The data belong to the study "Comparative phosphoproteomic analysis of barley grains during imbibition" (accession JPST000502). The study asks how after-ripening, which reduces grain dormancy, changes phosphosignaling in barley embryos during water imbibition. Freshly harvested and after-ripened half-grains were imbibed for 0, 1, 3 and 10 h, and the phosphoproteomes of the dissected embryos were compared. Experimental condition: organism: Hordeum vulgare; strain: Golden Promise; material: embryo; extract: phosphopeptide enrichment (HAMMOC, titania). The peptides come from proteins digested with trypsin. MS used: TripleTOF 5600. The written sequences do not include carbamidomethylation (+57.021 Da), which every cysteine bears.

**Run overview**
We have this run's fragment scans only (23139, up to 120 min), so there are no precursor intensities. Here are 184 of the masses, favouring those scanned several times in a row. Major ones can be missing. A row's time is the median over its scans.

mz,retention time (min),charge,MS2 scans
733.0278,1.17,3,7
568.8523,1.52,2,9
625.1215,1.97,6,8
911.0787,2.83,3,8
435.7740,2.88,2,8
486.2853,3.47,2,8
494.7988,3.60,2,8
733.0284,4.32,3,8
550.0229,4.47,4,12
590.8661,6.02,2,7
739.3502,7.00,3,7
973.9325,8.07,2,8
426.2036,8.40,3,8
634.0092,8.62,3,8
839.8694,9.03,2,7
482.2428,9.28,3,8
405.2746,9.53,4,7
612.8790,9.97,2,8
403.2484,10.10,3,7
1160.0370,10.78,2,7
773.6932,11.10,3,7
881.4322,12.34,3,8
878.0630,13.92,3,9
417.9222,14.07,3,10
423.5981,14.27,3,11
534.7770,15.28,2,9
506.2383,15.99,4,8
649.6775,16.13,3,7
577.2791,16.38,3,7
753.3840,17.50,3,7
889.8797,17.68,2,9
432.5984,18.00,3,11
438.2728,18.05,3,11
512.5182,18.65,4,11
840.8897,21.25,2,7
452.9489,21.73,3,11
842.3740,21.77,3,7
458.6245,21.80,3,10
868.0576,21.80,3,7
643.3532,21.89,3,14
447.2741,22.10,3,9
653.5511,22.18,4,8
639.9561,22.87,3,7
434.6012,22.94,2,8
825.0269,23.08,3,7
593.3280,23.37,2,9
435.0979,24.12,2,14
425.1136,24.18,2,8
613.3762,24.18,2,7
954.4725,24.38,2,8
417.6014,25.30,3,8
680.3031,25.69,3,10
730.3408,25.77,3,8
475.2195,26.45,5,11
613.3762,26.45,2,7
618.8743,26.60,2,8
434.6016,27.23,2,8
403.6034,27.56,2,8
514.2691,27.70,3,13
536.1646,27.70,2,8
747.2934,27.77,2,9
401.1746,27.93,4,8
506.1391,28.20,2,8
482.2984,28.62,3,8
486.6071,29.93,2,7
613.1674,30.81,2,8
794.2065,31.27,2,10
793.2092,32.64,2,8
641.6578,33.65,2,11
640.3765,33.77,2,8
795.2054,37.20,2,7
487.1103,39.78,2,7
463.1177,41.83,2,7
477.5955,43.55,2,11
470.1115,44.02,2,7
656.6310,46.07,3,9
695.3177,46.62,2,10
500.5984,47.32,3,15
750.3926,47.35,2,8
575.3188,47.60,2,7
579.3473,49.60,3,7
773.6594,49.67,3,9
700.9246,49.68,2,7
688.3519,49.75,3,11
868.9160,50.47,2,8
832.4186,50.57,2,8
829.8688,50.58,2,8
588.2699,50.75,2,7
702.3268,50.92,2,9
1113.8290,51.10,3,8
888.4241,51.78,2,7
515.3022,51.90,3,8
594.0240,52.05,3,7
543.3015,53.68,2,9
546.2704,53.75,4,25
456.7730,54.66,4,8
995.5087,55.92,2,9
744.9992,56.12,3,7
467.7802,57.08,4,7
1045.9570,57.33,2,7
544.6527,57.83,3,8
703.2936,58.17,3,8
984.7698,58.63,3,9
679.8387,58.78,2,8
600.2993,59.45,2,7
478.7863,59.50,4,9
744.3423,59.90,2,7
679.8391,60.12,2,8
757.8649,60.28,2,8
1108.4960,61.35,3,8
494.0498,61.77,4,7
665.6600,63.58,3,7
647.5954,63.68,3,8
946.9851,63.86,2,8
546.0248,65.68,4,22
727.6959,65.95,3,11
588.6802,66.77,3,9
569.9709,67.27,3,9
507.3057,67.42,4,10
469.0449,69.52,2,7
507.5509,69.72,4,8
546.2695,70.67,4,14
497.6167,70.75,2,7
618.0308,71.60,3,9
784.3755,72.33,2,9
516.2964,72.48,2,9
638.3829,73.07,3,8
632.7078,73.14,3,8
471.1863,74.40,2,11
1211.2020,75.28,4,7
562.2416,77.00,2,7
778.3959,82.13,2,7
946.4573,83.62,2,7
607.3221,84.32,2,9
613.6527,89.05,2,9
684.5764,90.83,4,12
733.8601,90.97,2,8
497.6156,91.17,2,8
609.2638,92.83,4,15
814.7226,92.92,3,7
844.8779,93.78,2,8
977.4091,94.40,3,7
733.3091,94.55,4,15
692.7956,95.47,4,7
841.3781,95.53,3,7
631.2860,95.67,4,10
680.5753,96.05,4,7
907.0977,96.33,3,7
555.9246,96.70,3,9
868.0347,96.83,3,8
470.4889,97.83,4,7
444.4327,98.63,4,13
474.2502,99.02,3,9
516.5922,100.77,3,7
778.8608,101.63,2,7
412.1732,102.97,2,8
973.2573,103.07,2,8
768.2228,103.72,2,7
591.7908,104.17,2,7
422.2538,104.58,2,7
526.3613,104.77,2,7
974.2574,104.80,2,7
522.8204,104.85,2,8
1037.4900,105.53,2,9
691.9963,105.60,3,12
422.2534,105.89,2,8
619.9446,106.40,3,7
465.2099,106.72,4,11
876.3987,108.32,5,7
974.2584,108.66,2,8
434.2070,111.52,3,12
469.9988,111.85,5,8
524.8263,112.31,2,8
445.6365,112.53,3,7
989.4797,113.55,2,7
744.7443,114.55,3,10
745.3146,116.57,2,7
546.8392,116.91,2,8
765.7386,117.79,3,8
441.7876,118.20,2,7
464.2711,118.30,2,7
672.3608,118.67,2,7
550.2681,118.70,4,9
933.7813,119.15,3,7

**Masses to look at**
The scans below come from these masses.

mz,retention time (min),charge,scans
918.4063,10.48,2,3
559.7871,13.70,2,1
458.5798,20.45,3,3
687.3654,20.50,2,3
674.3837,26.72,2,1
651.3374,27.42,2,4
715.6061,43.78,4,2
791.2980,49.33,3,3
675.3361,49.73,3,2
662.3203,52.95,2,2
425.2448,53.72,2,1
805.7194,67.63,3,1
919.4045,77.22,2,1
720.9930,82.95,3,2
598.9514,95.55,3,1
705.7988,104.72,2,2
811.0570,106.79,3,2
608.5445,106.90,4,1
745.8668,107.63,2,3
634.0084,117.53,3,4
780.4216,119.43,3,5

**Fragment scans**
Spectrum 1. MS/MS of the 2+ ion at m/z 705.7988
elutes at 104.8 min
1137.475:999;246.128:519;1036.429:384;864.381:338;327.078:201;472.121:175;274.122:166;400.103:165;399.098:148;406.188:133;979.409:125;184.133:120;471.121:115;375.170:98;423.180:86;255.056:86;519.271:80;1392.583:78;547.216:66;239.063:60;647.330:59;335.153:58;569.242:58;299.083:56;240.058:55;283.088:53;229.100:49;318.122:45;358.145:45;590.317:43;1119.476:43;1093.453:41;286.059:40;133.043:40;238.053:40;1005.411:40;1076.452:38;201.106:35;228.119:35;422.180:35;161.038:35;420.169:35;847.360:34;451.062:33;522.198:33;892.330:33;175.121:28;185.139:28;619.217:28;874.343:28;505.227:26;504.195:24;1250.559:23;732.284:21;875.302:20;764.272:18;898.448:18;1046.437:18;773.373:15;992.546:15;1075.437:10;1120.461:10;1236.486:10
What it could be: {"CITGDCGGALACR": "very high"}
Labelled peaks: 133.043 (a1), 175.121 (y1), 246.128 (a2), 274.122 (b2), 318.122 (y2-NH3), 335.153 (y2), 375.170 (b3), 406.188 (y3), 519.271 (y4), 547.216 (b5), 569.242 (y11^2), 590.317 (y5), 647.330 (y6), 764.272 (b7), 847.360 (y8-NH3), 864.381 (y8), 892.330 (b9), 979.409 (y9), 1005.411 (b10), 1036.429 (y10), 1076.452 (b11), 1119.476 (y11-H2O), 1120.461 (y11-NH3), 1137.475 (y11), 1236.486 (b12), 1250.559 (y12)

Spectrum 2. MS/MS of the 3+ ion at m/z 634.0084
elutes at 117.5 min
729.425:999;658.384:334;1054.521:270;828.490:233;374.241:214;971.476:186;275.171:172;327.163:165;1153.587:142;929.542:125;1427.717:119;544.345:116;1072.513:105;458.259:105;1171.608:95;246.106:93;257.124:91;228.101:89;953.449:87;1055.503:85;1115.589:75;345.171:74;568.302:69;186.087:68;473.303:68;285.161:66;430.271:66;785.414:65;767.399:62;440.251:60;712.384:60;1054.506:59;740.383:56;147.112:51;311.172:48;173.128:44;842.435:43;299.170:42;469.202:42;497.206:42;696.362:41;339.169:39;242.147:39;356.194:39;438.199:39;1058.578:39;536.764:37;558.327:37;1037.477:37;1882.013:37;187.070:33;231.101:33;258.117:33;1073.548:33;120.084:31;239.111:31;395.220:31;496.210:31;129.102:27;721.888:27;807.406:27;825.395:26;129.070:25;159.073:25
What it could be: {"TGSVLQQAGETVANAVVGAK": "very high"}
Labelled peaks: 129.102 (y1-H2O), 147.112 (y1), 186.087 (internal AN), 187.070 (internal GE), 228.101 (b3-H2O), 242.147 (internal LQ), 246.106 (b3), 257.124 (internal QQ), 275.171 (y3), 327.163 (b4-H2O), 345.171 (b4), 356.194 (internal VANA), 374.241 (y4), 440.251 (b5-H2O), 458.259 (b5), 473.303 (y5), 544.345 (y6), 568.302 (b6-H2O), 658.384 (y7), 696.362 (b7-H2O), 721.888 (y15^2), 729.425 (y8), 767.399 (b8-H2O), 785.414 (b8), 825.395 (b9-NH3), 828.490 (y9), 842.435 (b9), 929.542 (y10), 971.476 (b10), 1054.521 (b11-H2O), 1055.503 (b11-NH3), 1058.578 (y11), 1072.513 (b11), 1115.589 (y12), 1153.587 (b12-H2O), 1171.608 (b12), 1427.717 (b15)

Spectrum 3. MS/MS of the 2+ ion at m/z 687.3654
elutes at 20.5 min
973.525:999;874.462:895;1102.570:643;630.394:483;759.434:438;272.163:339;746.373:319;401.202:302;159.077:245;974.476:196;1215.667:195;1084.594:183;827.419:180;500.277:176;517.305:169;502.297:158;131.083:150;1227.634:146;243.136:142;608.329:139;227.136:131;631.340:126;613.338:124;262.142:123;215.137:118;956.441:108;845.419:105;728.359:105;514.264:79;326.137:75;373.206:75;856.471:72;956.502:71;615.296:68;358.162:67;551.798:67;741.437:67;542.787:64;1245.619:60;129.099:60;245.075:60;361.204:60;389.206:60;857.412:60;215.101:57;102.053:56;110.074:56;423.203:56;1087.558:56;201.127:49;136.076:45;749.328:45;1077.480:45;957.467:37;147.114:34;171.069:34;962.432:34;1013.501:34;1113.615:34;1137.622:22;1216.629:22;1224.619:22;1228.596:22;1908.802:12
What it could be: {"SALEVDEIRVDK": "very high"}
Labelled peaks: 102.053 (imm(E)), 131.083 (a2), 147.114 (y1), 159.077 (b2), 215.101 (internal VD), 245.075 (internal DE), 262.142 (y2), 272.163 (b3), 358.162 (internal DEI), 361.204 (y3), 373.206 (a4), 401.202 (b4), 500.277 (b5), 514.264 (internal DEIR), 517.305 (y4), 542.787 (y9-H2O^2), 551.798 (y9^2), 608.329 (y10^2), 615.296 (b6), 630.394 (y5), 741.437 (y6-H2O), 759.434 (y6), 857.412 (b8), 874.462 (y7), 956.502 (y8-NH3), 973.525 (y8), 1102.570 (y9), 1215.667 (y10), 1227.634 (b11)

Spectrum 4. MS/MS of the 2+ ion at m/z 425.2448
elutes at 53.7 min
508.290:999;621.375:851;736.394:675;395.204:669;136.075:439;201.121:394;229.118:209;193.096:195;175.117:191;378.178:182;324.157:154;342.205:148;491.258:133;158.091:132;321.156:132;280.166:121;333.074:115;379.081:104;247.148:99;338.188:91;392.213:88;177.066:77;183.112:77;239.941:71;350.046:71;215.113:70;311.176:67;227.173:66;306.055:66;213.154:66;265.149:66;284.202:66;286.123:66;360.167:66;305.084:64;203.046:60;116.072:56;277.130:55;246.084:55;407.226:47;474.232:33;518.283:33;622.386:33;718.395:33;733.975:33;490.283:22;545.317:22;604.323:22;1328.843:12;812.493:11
What it could be: {"LDILGYR": "very high"}
Labelled peaks: 136.075 (imm(Y)), 158.091 (y1-NH3), 175.117 (y1), 201.121 (a2), 229.118 (b2), 321.156 (y2-NH3), 338.188 (y2), 342.205 (b3), 378.178 (y3-NH3), 395.204 (y3), 491.258 (y4-NH3), 508.290 (y4), 621.375 (y5), 718.395 (y6-H2O), 736.394 (y6)

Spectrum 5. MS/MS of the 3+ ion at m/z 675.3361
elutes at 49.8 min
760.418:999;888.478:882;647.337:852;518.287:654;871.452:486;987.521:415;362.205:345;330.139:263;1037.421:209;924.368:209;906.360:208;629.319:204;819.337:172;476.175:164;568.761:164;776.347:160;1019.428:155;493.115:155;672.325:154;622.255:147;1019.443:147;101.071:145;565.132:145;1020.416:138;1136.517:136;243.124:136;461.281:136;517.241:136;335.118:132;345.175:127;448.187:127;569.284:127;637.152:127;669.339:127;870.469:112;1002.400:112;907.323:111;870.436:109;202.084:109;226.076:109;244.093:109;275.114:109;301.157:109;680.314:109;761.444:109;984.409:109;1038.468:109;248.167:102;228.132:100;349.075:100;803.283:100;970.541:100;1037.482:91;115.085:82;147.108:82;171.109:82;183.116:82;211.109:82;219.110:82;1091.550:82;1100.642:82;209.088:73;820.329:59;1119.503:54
What it could be: {"SNQYENTSLVQIEGVNTK": "very high"}
Labelled peaks: 101.071 (imm(Q)), 202.084 (b2), 228.132 (internal VQ), 244.093 (internal EN), 330.139 (b3), 345.175 (y3-NH3), 362.205 (y3), 476.175 (b4-NH3), 518.287 (y5), 622.255 (b5), 629.319 (y6-H2O), 647.337 (y6), 669.339 (prec-H2O^3), 760.418 (y7), 819.337 (b7-H2O), 870.469 (y8-H2O), 871.452 (y8-NH3), 888.478 (y8), 906.360 (b8-H2O), 924.368 (b8), 1019.443 (b9-H2O), 1020.416 (b9-NH3), 1100.642 (y10), 1119.503 (b10-NH3), 1136.517 (b10)

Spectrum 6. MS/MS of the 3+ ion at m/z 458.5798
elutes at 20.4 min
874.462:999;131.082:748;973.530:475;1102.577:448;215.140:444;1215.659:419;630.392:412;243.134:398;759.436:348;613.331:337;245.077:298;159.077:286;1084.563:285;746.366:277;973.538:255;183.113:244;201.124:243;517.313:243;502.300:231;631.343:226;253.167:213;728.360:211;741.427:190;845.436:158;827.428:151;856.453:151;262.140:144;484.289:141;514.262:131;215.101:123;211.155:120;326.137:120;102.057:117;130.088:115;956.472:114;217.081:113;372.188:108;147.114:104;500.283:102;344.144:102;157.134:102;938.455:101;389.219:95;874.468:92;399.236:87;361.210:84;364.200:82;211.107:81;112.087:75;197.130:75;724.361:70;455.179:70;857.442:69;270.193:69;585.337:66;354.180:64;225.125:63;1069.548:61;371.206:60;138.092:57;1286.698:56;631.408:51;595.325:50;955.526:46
Same neutral mass as scan 3, at another charge and at about the same time. Recurring here: that scan's y3, y4, y5, y6, y7, y8, y9 and y10.
What it could be: {"SALEVDEIRVDK": "very high"}
Labelled peaks: 112.087 (imm(R-NH3)), 130.088 (y1-NH3), 131.082 (a2), 147.114 (y1), 159.077 (b2), 215.101 (internal VD), 215.140 (internal LE-CO), 217.081 (internal DE-CO), 225.125 (internal LE-H2O), 243.134 (internal LE), 245.077 (internal DE), 262.140 (y2), 270.193 (internal IR), 326.137 (internal EVD-H2O), 344.144 (internal EVD), 361.210 (y3), 371.206 (internal RVD), 399.236 (internal EIR), 484.289 (internal IRVD), 500.283 (y4-NH3), 514.262 (internal DEIR), 517.313 (y4), 630.392 (y5), 741.427 (y6-H2O), 759.436 (y6), 856.453 (y7-H2O), 874.462 (y7), 955.526 (y8-H2O), 973.530 (y8), 1084.563 (y9-H2O), 1102.577 (y9), 1215.659 (y10), 1286.698 (y11)

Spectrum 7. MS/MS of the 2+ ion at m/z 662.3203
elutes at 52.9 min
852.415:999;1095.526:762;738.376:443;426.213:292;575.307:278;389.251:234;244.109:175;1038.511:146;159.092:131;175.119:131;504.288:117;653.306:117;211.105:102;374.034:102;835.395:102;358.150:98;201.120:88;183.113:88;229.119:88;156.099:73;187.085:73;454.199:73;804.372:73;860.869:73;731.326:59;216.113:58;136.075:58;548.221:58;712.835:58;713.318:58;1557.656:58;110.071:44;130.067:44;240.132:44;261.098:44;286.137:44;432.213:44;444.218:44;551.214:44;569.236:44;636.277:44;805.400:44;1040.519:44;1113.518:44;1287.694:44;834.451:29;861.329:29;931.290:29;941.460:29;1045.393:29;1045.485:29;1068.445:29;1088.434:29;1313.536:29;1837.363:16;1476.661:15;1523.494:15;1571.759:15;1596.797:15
What it could be: {"EVGWNYADTIR": "very high"}
Labelled peaks: 136.075 (imm(Y)), 159.092 (imm(W)), 175.119 (y1), 201.120 (a2), 211.105 (b2-H2O), 216.113 (internal GW-CO), 229.119 (b2), 244.109 (internal GW), 286.137 (b3), 358.150 (internal GWN), 389.251 (y3), 504.288 (y4), 569.236 (b5-NH3), 575.307 (y5), 653.306 (prec-H2O^2), 731.326 (b6-H2O), 738.376 (y6), 835.395 (y7-NH3), 852.415 (y7), 1038.511 (y8), 1095.526 (y9)

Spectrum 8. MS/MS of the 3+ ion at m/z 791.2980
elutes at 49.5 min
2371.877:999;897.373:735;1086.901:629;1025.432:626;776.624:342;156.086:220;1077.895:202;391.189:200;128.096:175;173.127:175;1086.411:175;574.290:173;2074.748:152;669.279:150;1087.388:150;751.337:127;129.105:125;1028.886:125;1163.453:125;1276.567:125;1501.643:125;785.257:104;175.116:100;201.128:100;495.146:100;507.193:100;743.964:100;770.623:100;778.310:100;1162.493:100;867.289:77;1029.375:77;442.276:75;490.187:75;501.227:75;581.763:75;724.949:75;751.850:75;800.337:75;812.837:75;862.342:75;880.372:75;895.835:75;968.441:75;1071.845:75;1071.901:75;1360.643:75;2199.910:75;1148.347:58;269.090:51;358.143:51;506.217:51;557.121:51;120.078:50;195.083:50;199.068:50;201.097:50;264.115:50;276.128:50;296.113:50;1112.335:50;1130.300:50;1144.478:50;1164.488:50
What it could be: no confident match

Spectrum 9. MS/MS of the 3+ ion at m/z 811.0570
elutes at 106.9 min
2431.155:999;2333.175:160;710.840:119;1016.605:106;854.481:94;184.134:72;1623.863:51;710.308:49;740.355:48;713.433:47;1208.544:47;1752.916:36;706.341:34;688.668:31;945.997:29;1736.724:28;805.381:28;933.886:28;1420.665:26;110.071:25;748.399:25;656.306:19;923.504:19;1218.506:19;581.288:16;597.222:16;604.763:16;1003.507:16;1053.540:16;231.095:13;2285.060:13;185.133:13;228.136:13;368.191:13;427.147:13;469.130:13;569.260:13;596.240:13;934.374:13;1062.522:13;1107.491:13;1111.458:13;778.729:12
What it could be: {"LNTDHEGPFGSRVS(ph)PNRPATAK": "high"}
Labelled peaks: 110.071 (imm(H)), 228.136 (b2), 569.260 (b11-H2O^2), 656.306 (b12^2), 710.308 (b6), 740.355 (b14-H3PO4^2), 805.381 (prec-NH3^3), 854.481 (y8), 923.504 (y9-H3PO4), 1053.540 (y20-H3PO4^2), 1107.491 (b20^2), 1623.863 (y16-H3PO4), 1752.916 (y17-H3PO4), 2285.060 (b21), 2431.155 (prec)

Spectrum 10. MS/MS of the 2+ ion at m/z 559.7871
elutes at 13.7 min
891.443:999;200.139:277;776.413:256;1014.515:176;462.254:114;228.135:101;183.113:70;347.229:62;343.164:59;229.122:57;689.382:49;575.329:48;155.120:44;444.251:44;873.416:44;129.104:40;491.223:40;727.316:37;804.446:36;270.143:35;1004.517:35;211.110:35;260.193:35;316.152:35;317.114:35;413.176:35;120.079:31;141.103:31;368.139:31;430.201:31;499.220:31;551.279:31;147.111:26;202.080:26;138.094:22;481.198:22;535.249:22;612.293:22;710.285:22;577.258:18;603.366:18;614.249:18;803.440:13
What it could be: {"NLDSNIDSLK": "very high"}
Labelled peaks: 147.111 (y1), 200.139 (a2), 202.080 (internal SN), 211.110 (b2-NH3), 228.135 (b2), 260.193 (y2), 316.152 (internal LDS), 343.164 (b3), 347.229 (y3), 430.201 (b4), 444.251 (y4-H2O), 462.254 (y4), 551.279 (prec-NH3^2), 575.329 (y5), 689.382 (y6), 776.413 (y7), 873.416 (y8-H2O), 891.443 (y8), 1004.517 (y9)

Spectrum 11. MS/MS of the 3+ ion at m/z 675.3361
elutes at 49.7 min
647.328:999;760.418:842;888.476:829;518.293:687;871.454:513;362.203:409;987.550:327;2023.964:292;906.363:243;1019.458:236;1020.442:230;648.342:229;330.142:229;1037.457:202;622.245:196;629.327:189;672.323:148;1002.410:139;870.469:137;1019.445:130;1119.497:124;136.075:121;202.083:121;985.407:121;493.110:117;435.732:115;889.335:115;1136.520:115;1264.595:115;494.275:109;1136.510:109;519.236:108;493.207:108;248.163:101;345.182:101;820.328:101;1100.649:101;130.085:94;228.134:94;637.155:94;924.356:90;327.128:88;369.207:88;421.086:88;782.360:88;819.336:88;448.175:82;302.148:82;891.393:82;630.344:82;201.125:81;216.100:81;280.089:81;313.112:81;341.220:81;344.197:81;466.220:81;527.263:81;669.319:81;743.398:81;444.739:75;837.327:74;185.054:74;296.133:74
Same precursor as scan 5 and at about the same time. Shared peaks include that scan's b8, b10, y3, y5, y6, y7, y8 and y10.
What it could be: {"SNQYENTSLVQIEGVNTK": "very high"}
Labelled peaks: 130.085 (y1-NH3), 136.075 (imm(Y)), 185.054 (b2-NH3), 201.125 (internal SL), 202.083 (b2), 216.100 (internal NT), 228.134 (internal VQ), 248.163 (y2), 302.148 (a3), 313.112 (b3-NH3), 330.142 (b3), 341.220 (internal LVQ), 344.197 (y3-H2O), 345.182 (y3-NH3), 362.203 (y3), 435.732 (y8-H2O^2), 444.739 (y8^2), 493.207 (b4), 494.275 (y9^2), 518.293 (y5), 622.245 (b5), 629.327 (y6-H2O), 647.328 (y6), 743.398 (y7-NH3), 760.418 (y7), 819.336 (b7-H2O), 837.327 (b7), 870.469 (y8-H2O), 871.454 (y8-NH3), 888.476 (y8), 906.363 (b8-H2O), 924.356 (b8), 987.550 (y9), 1019.445 (b9-H2O), 1020.442 (b9-NH3), 1037.457 (b9), 1100.649 (y10), 1119.497 (b10-NH3), 1136.520 (b10), 1264.595 (b11)

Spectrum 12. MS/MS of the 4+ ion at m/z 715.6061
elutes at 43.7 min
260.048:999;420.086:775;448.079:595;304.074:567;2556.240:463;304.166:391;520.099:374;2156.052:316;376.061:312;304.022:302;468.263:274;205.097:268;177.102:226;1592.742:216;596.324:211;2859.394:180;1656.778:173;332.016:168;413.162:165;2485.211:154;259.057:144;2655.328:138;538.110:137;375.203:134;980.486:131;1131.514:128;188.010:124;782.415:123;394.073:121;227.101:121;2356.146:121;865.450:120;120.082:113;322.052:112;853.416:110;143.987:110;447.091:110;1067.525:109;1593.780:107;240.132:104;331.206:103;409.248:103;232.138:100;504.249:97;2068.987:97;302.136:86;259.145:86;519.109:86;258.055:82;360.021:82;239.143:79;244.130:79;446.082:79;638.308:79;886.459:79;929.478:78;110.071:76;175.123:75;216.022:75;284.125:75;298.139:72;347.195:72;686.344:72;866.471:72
What it could be: {"GFVAETVSGVQKPEADLSDM(ox)SVQHVGR": "very high"}
Labelled peaks: 110.071 (imm(H)), 120.082 (imm(F)), 177.102 (a2), 205.097 (b2), 232.138 (y2), 244.130 (internal VSG), 284.125 (internal AET-H2O), 298.139 (internal PEA), 302.136 (internal AET), 304.166 (b3), 331.206 (y3), 375.203 (b4), 468.263 (y4), 504.249 (b5), 596.324 (y5), 638.308 (y17^3), 686.344 (b7-H2O), 782.415 (y7), 929.478 (y8), 980.486 (y9-CH4SO), 1067.525 (y10-CH4SO), 1131.514 (y10), 1656.778 (y15), 2068.987 (y19), 2156.052 (y20), 2356.146 (y22), 2485.211 (y23), 2556.240 (y24), 2655.328 (y25), 2859.394 (prec)

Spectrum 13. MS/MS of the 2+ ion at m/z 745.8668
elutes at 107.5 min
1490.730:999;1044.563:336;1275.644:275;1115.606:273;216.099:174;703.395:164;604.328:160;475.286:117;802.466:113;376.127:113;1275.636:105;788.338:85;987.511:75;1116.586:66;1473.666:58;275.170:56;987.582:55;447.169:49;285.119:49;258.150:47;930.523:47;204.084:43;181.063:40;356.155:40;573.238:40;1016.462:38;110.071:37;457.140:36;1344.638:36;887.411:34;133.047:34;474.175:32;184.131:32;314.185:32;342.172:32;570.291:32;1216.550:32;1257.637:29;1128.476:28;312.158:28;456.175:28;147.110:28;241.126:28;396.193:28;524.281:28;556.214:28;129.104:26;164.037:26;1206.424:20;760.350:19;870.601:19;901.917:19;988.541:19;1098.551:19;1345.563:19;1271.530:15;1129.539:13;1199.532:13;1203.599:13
What it could be: {"SQCAGGQVVESIQK": "very high"}
Labelled peaks: 129.104 (y1-H2O), 216.099 (b2), 258.150 (y2-NH3), 275.170 (y2), 376.127 (b3), 447.169 (b4), 475.286 (y4), 604.328 (y5), 703.395 (y6), 788.338 (b8), 802.466 (y7), 887.411 (b9), 930.523 (y8), 1016.462 (b10), 1044.563 (y10), 1115.606 (y11), 1199.532 (b12-NH3), 1216.550 (b12), 1257.637 (y12-H2O), 1275.636 (y12), 1344.638 (b13), 1490.730 (prec)

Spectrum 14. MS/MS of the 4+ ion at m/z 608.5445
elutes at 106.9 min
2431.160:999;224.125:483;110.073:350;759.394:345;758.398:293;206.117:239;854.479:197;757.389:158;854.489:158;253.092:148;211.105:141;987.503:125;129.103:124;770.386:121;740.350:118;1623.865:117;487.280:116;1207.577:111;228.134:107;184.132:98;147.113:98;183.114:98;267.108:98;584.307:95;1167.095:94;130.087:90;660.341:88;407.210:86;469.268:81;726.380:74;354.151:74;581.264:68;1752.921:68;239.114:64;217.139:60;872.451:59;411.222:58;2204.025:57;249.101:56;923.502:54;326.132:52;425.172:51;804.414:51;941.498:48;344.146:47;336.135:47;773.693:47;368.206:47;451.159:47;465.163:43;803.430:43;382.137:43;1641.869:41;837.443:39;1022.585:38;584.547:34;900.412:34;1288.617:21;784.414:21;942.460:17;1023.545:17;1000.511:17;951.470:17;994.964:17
What it could be: {"LNTDHEGPFGSRVS(ph)PNRPATAK": "high"}
Labelled peaks: 110.073 (imm(H)), 129.103 (y1-H2O), 130.087 (y1-NH3), 147.113 (y1), 211.105 (b2-NH3), 228.134 (b2), 368.206 (internal PNR), 382.137 (internal DHE), 487.280 (y5), 581.264 (b5), 740.350 (b14-H3PO4^2), 854.489 (y8), 923.502 (y9-H3PO4), 1022.585 (y10-H3PO4), 1623.865 (y16-H3PO4), 1752.921 (y17-H3PO4), 2204.025 (y20), 2431.160 (prec)

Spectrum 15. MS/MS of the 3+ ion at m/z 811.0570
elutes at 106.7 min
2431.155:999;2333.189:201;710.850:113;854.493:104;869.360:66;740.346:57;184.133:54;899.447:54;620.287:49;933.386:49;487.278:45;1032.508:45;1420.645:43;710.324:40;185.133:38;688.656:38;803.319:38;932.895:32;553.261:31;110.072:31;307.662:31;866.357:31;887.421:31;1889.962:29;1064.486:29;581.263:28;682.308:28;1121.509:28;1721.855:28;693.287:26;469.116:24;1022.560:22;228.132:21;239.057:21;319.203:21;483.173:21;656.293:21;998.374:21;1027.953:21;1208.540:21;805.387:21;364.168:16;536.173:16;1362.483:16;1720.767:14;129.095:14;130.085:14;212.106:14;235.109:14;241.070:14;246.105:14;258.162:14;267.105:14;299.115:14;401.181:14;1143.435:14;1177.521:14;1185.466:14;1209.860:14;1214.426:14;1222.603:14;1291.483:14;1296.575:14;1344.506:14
The same precursor as scan 9 and at about the same time. The peaks in common include scan 9's b2, b6 and y8.
What it could be: {"LNTDHEGPFGSRVS(ph)PNRPATAK": "high", "LNTDHEGPFGS(ph)RVSPNRPATAK": "very low"}
The peaks do not settle the modification site.
Labelled peaks (best match): 110.072 (imm(H)), 130.085 (y1-NH3), 228.132 (b2), 319.203 (y3), 487.278 (y5), 581.263 (b5), 693.287 (b6-NH3), 710.324 (b6), 710.850 (y13^2), 740.346 (b14-H3PO4^2), 805.387 (prec-NH3^3), 854.493 (y8), 1022.560 (y10-H3PO4), 1721.855 (y16), 1889.962 (y18-H3PO4), 2431.155 (prec)

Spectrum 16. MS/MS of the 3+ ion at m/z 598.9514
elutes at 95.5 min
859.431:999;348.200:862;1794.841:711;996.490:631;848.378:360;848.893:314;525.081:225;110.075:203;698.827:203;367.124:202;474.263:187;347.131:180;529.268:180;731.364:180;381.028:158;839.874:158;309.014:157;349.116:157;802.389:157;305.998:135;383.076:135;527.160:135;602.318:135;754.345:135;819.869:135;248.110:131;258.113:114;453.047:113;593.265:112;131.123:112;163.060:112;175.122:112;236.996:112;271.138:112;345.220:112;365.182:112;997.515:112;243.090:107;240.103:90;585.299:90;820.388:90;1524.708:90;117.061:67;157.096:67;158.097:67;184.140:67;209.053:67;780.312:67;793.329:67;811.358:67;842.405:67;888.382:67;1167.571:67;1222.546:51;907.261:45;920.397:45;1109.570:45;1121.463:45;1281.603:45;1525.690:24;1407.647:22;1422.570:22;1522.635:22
What it could be: {"VGNQDDGLHGAEQEAVR": "very high"}
Labelled peaks: 157.096 (b2), 175.122 (y1), 271.138 (b3), 345.220 (y3), 474.263 (y4), 585.299 (y5-NH3), 593.265 (prec-NH3^3), 602.318 (y5), 698.827 (y13^2), 731.364 (y6), 754.345 (y14-NH3^2), 802.389 (y7), 811.358 (y15-NH3^2), 819.869 (y15^2), 839.874 (y16-NH3^2), 842.405 (y8-NH3), 848.378 (y16^2), 859.431 (y8), 996.490 (y9), 1109.570 (y10), 1281.603 (y12), 1524.708 (y14)

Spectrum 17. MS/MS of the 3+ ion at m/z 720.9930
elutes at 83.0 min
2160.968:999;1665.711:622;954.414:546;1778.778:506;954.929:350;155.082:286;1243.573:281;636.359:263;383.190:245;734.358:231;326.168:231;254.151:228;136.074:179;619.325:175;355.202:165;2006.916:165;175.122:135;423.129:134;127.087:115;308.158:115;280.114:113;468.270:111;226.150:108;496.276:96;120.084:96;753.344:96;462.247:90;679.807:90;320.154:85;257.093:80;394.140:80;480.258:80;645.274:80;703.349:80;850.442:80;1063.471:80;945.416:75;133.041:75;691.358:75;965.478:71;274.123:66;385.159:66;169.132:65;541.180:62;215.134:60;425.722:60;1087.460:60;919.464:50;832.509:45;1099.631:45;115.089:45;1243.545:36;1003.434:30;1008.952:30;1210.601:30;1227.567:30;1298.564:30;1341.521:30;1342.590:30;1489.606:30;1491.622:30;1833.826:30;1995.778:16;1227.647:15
What it could be: {"GPVEICFDYDDVDAAYRR": "very high"}
Labelled peaks: 127.087 (a2), 136.074 (imm(Y)), 155.082 (b2), 175.122 (y1), 254.151 (b3), 274.123 (internal IC), 355.202 (a4), 383.190 (b4), 425.722 (y7^2), 462.247 (internal AAYR), 496.276 (b5), 619.325 (y5-NH3), 636.359 (y5), 679.807 (y11^2), 734.358 (y6-NH3), 753.344 (y12^2), 850.442 (y7), 945.416 (y15-H2O^2), 954.414 (y15^2), 965.478 (y8), 1063.471 (b9-H2O), 1243.573 (y10), 1665.711 (y13), 1778.778 (y14), 2006.916 (y16), 2160.968 (prec)

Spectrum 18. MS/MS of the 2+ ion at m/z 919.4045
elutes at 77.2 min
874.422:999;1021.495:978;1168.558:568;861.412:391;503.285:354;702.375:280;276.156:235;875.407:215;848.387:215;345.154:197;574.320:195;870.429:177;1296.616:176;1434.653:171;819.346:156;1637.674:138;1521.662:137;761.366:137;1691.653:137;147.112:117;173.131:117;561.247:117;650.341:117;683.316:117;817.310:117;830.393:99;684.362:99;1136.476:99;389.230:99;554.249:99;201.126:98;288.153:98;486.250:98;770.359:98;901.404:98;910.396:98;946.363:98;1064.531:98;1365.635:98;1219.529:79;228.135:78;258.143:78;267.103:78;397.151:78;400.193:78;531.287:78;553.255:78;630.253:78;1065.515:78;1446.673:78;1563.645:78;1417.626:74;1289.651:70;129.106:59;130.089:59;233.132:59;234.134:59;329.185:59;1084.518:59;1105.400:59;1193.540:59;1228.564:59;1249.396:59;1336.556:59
What it could be: {"SISSS(ph)QFFGDQANLEK": "low", "SISS(ph)SQFFGDQANLEK": "very low"}
The peaks do not settle the modification site.
Labelled peaks (best match): 147.112 (y1), 173.131 (a2), 201.126 (b2), 228.135 (internal NL), 258.143 (y2-H2O), 276.156 (y2), 288.153 (b3), 486.250 (y4-NH3), 503.285 (y4), 574.320 (y5), 683.316 (y12-H3PO4^2), 684.362 (y6-H2O), 702.375 (y6), 770.359 (y14-H3PO4^2), 817.310 (b7), 819.346 (y14^2), 870.429 (prec-H3PO4^2), 874.422 (y8), 910.396 (prec-H2O^2), 946.363 (b8-H2O), 1021.495 (y9), 1168.558 (y10), 1296.616 (y11), 1365.635 (y12-H3PO4), 1637.674 (y14)

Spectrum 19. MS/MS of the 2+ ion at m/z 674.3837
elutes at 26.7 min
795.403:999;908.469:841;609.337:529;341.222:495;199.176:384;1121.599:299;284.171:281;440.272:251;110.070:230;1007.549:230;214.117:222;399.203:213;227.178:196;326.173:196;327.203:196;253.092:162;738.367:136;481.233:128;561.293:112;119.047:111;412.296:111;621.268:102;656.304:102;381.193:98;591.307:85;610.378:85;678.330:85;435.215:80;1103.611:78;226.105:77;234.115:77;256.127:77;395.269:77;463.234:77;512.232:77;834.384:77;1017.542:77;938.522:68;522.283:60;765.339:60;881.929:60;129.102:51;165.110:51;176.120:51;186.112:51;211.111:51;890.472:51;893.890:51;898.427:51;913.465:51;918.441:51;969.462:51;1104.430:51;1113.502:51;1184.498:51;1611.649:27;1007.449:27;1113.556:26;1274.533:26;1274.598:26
What it could be: {"IINVIGEPIDHK": "very high"}
Labelled peaks: 110.070 (imm(H)), 129.102 (y1-H2O), 227.178 (b2), 253.092 (internal DH), 284.171 (y2), 326.173 (internal PID), 327.203 (internal INV), 341.222 (b3), 381.193 (y3-H2O), 399.203 (y3), 463.234 (internal PIDH), 561.293 (y10^2), 609.337 (y5), 738.367 (y6), 795.403 (y7), 890.472 (y8-H2O), 908.469 (y8), 1007.549 (y9), 1121.599 (y10)

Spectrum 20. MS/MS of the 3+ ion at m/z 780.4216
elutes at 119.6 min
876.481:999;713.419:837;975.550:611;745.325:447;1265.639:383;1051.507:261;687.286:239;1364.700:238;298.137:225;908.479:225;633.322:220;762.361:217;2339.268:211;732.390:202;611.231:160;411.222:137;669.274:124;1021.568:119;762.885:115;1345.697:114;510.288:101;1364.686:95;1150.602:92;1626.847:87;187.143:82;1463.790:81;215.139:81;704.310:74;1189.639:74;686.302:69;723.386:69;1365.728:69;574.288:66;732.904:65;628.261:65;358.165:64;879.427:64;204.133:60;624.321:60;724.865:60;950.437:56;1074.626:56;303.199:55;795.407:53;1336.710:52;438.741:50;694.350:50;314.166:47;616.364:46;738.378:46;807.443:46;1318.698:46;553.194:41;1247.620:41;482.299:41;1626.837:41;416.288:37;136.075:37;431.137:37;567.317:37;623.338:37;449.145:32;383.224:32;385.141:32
What it could be: {"TLTAVHDGILEDVVYPAEIVGK": "moderate", "TLTAVHDGLLEDVVYPAEIVGK": "very low"}
I/L variants: identical fragment masses.
Labelled peaks (best match): 136.075 (imm(Y)), 187.143 (a2), 204.133 (y2), 215.139 (b2), 298.137 (internal PAE), 303.199 (y3), 411.222 (internal PAEI), 416.288 (y4), 438.741 (y8^2), 510.288 (internal PAEIV), 567.317 (internal PAEIVG), 616.364 (y6), 624.321 (b12-H2O^2), 633.322 (b12^2), 713.419 (y7), 723.386 (b14-H2O^2), 732.390 (b14^2), 738.378 (b7), 795.407 (b8), 876.481 (y8), 908.479 (b9), 975.550 (y9), 1021.568 (b10), 1074.626 (y10), 1150.602 (b11), 1189.639 (y11), 1247.620 (b12-H2O), 1265.639 (b12), 1318.698 (y12), 1336.710 (a13), 1364.700 (b13), 1463.790 (b14), 1626.837 (b15)

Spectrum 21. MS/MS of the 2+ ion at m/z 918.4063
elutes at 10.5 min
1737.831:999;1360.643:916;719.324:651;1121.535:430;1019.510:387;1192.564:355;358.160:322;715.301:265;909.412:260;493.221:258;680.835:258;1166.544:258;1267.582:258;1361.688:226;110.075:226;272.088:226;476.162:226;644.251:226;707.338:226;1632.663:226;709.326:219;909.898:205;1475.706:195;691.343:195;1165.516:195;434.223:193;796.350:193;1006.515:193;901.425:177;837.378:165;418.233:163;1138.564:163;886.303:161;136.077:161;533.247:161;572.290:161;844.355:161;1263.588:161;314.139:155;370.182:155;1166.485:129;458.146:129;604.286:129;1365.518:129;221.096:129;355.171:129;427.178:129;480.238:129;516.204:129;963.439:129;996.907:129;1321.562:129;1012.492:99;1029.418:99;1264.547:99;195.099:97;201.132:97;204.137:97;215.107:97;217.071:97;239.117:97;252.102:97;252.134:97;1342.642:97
What it could be: {"DASSDPAADTTSLADAEAK": "very high"}
Labelled peaks: 418.233 (y4), 458.146 (b5-H2O), 476.162 (b5), 533.247 (y5), 604.286 (y6), 644.251 (b7), 680.835 (y14^2), 715.301 (b8), 909.412 (prec-H2O^2), 909.898 (prec-NH3^2), 1006.515 (y10), 1121.535 (y11), 1192.564 (y12), 1263.588 (y13), 1342.642 (y14-H2O), 1360.643 (y14), 1475.706 (y15)

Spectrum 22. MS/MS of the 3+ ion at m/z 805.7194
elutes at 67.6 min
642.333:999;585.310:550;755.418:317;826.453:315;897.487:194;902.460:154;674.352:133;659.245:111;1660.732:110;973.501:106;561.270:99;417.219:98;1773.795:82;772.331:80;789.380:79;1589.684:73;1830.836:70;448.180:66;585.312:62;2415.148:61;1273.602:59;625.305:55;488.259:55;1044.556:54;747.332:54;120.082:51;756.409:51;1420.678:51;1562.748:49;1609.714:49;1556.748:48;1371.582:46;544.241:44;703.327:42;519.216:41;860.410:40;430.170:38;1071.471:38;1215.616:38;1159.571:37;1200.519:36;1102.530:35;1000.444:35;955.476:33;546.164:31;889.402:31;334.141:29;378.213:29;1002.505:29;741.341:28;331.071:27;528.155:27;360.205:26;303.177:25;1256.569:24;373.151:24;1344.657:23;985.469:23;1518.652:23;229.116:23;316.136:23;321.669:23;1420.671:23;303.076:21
What it could be: {"S(ph)YTNLLDLAEGNFAALGPAGGGAR": "high"}
Labelled peaks: 120.082 (imm(F)), 303.076 (a2), 303.177 (y3), 321.669 (y8^2), 331.071 (b2), 334.141 (b3-H3PO4), 360.205 (y4), 378.213 (y9^2), 417.219 (y5), 448.180 (b4-H3PO4), 488.259 (y6), 528.155 (b4-H2O), 546.164 (b4), 561.270 (b5-H3PO4), 585.310 (y7), 625.305 (y8-NH3), 642.333 (y8), 659.245 (b5), 674.352 (b6-H3PO4), 755.418 (y9), 772.331 (b6), 789.380 (b7-H3PO4), 826.453 (y10), 897.487 (y11), 902.460 (b8-H3PO4), 973.501 (b9-H3PO4), 1000.444 (b8), 1044.556 (y12), 1071.471 (b9), 1102.530 (b10-H3PO4), 1159.571 (b11-H3PO4), 1200.519 (b10), 1215.616 (y14), 1273.602 (b12-H3PO4), 1344.657 (y15), 1371.582 (b12), 1420.671 (b13-H3PO4), 1518.652 (b13), 1562.748 (b15-H3PO4), 1589.684 (b14), 1660.732 (b15), 1773.795 (b16), 1830.836 (b17), 2415.148 (prec)

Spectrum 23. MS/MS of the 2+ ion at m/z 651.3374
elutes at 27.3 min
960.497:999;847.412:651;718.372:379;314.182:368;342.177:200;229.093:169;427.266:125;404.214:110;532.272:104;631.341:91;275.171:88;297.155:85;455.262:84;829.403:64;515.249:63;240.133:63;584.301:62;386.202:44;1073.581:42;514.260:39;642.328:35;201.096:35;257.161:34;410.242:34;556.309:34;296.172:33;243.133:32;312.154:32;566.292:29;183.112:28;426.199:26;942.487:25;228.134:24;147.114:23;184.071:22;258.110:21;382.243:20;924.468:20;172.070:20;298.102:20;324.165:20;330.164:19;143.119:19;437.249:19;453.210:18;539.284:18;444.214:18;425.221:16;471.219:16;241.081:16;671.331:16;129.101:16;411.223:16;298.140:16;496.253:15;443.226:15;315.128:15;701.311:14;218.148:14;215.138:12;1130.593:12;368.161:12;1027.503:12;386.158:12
What it could be: {"GGGGILESVQEGAK": "very high"}
Labelled peaks: 129.101 (y1-H2O), 147.114 (y1), 172.070 (b3), 201.096 (a4), 215.138 (internal LE-CO), 218.148 (y2), 228.134 (internal VQ), 229.093 (b4), 243.133 (internal LE), 257.161 (y3-H2O), 258.110 (internal QE), 275.171 (y3), 312.154 (internal LES-H2O), 314.182 (a5), 315.128 (internal QEG), 324.165 (b5-H2O), 330.164 (internal LES), 342.177 (b5), 386.202 (y4-H2O), 404.214 (y4), 427.266 (a6), 437.249 (b6-H2O), 455.262 (b6), 514.260 (y5-H2O), 515.249 (y5-NH3), 532.272 (y5), 556.309 (a7), 566.292 (b7-H2O), 584.301 (b7), 631.341 (y6), 642.328 (prec-H2O^2), 671.331 (b8), 718.372 (y7), 829.403 (y8-H2O), 847.412 (y8), 942.487 (y9-H2O), 960.497 (y9), 1027.503 (b11), 1073.581 (y10), 1130.593 (y11)

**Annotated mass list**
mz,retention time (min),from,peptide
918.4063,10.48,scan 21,DASSDPAADTTSLADAEAK
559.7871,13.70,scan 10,NLDSNIDSLK
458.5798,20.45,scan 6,SALEVDEIRVDK
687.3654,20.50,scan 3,SALEVDEIRVDK
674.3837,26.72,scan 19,IINVIGEPIDHK
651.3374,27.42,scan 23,GGGGILESVQEGAK
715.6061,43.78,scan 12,GFVAETVSGVQKPEADLSDM(ox)SVQHVGR
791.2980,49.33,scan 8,no label
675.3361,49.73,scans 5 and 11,SNQYENTSLVQIEGVNTK
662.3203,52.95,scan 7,EVGWNYADTIR
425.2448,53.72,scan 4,LDILGYR
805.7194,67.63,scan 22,S(ph)YTNLLDLAEGNFAALGPAGGGAR
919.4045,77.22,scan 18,SISSS(ph)QFFGDQANLEK (site uncertain)
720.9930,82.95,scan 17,GPVEICFDYDDVDAAYRR
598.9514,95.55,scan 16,VGNQDDGLHGAEQEAVR
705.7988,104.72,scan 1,CITGDCGGALACR
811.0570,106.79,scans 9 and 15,LNTDHEGPFGSRVS(ph)PNRPATAK
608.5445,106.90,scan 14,LNTDHEGPFGSRVS(ph)PNRPATAK
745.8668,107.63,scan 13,SQCAGGQVVESIQK
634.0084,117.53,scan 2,TGSVLQQAGETVANAVVGAK
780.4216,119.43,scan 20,TLTAVHDGILEDVVYPAEIVGK (I or L uncertain)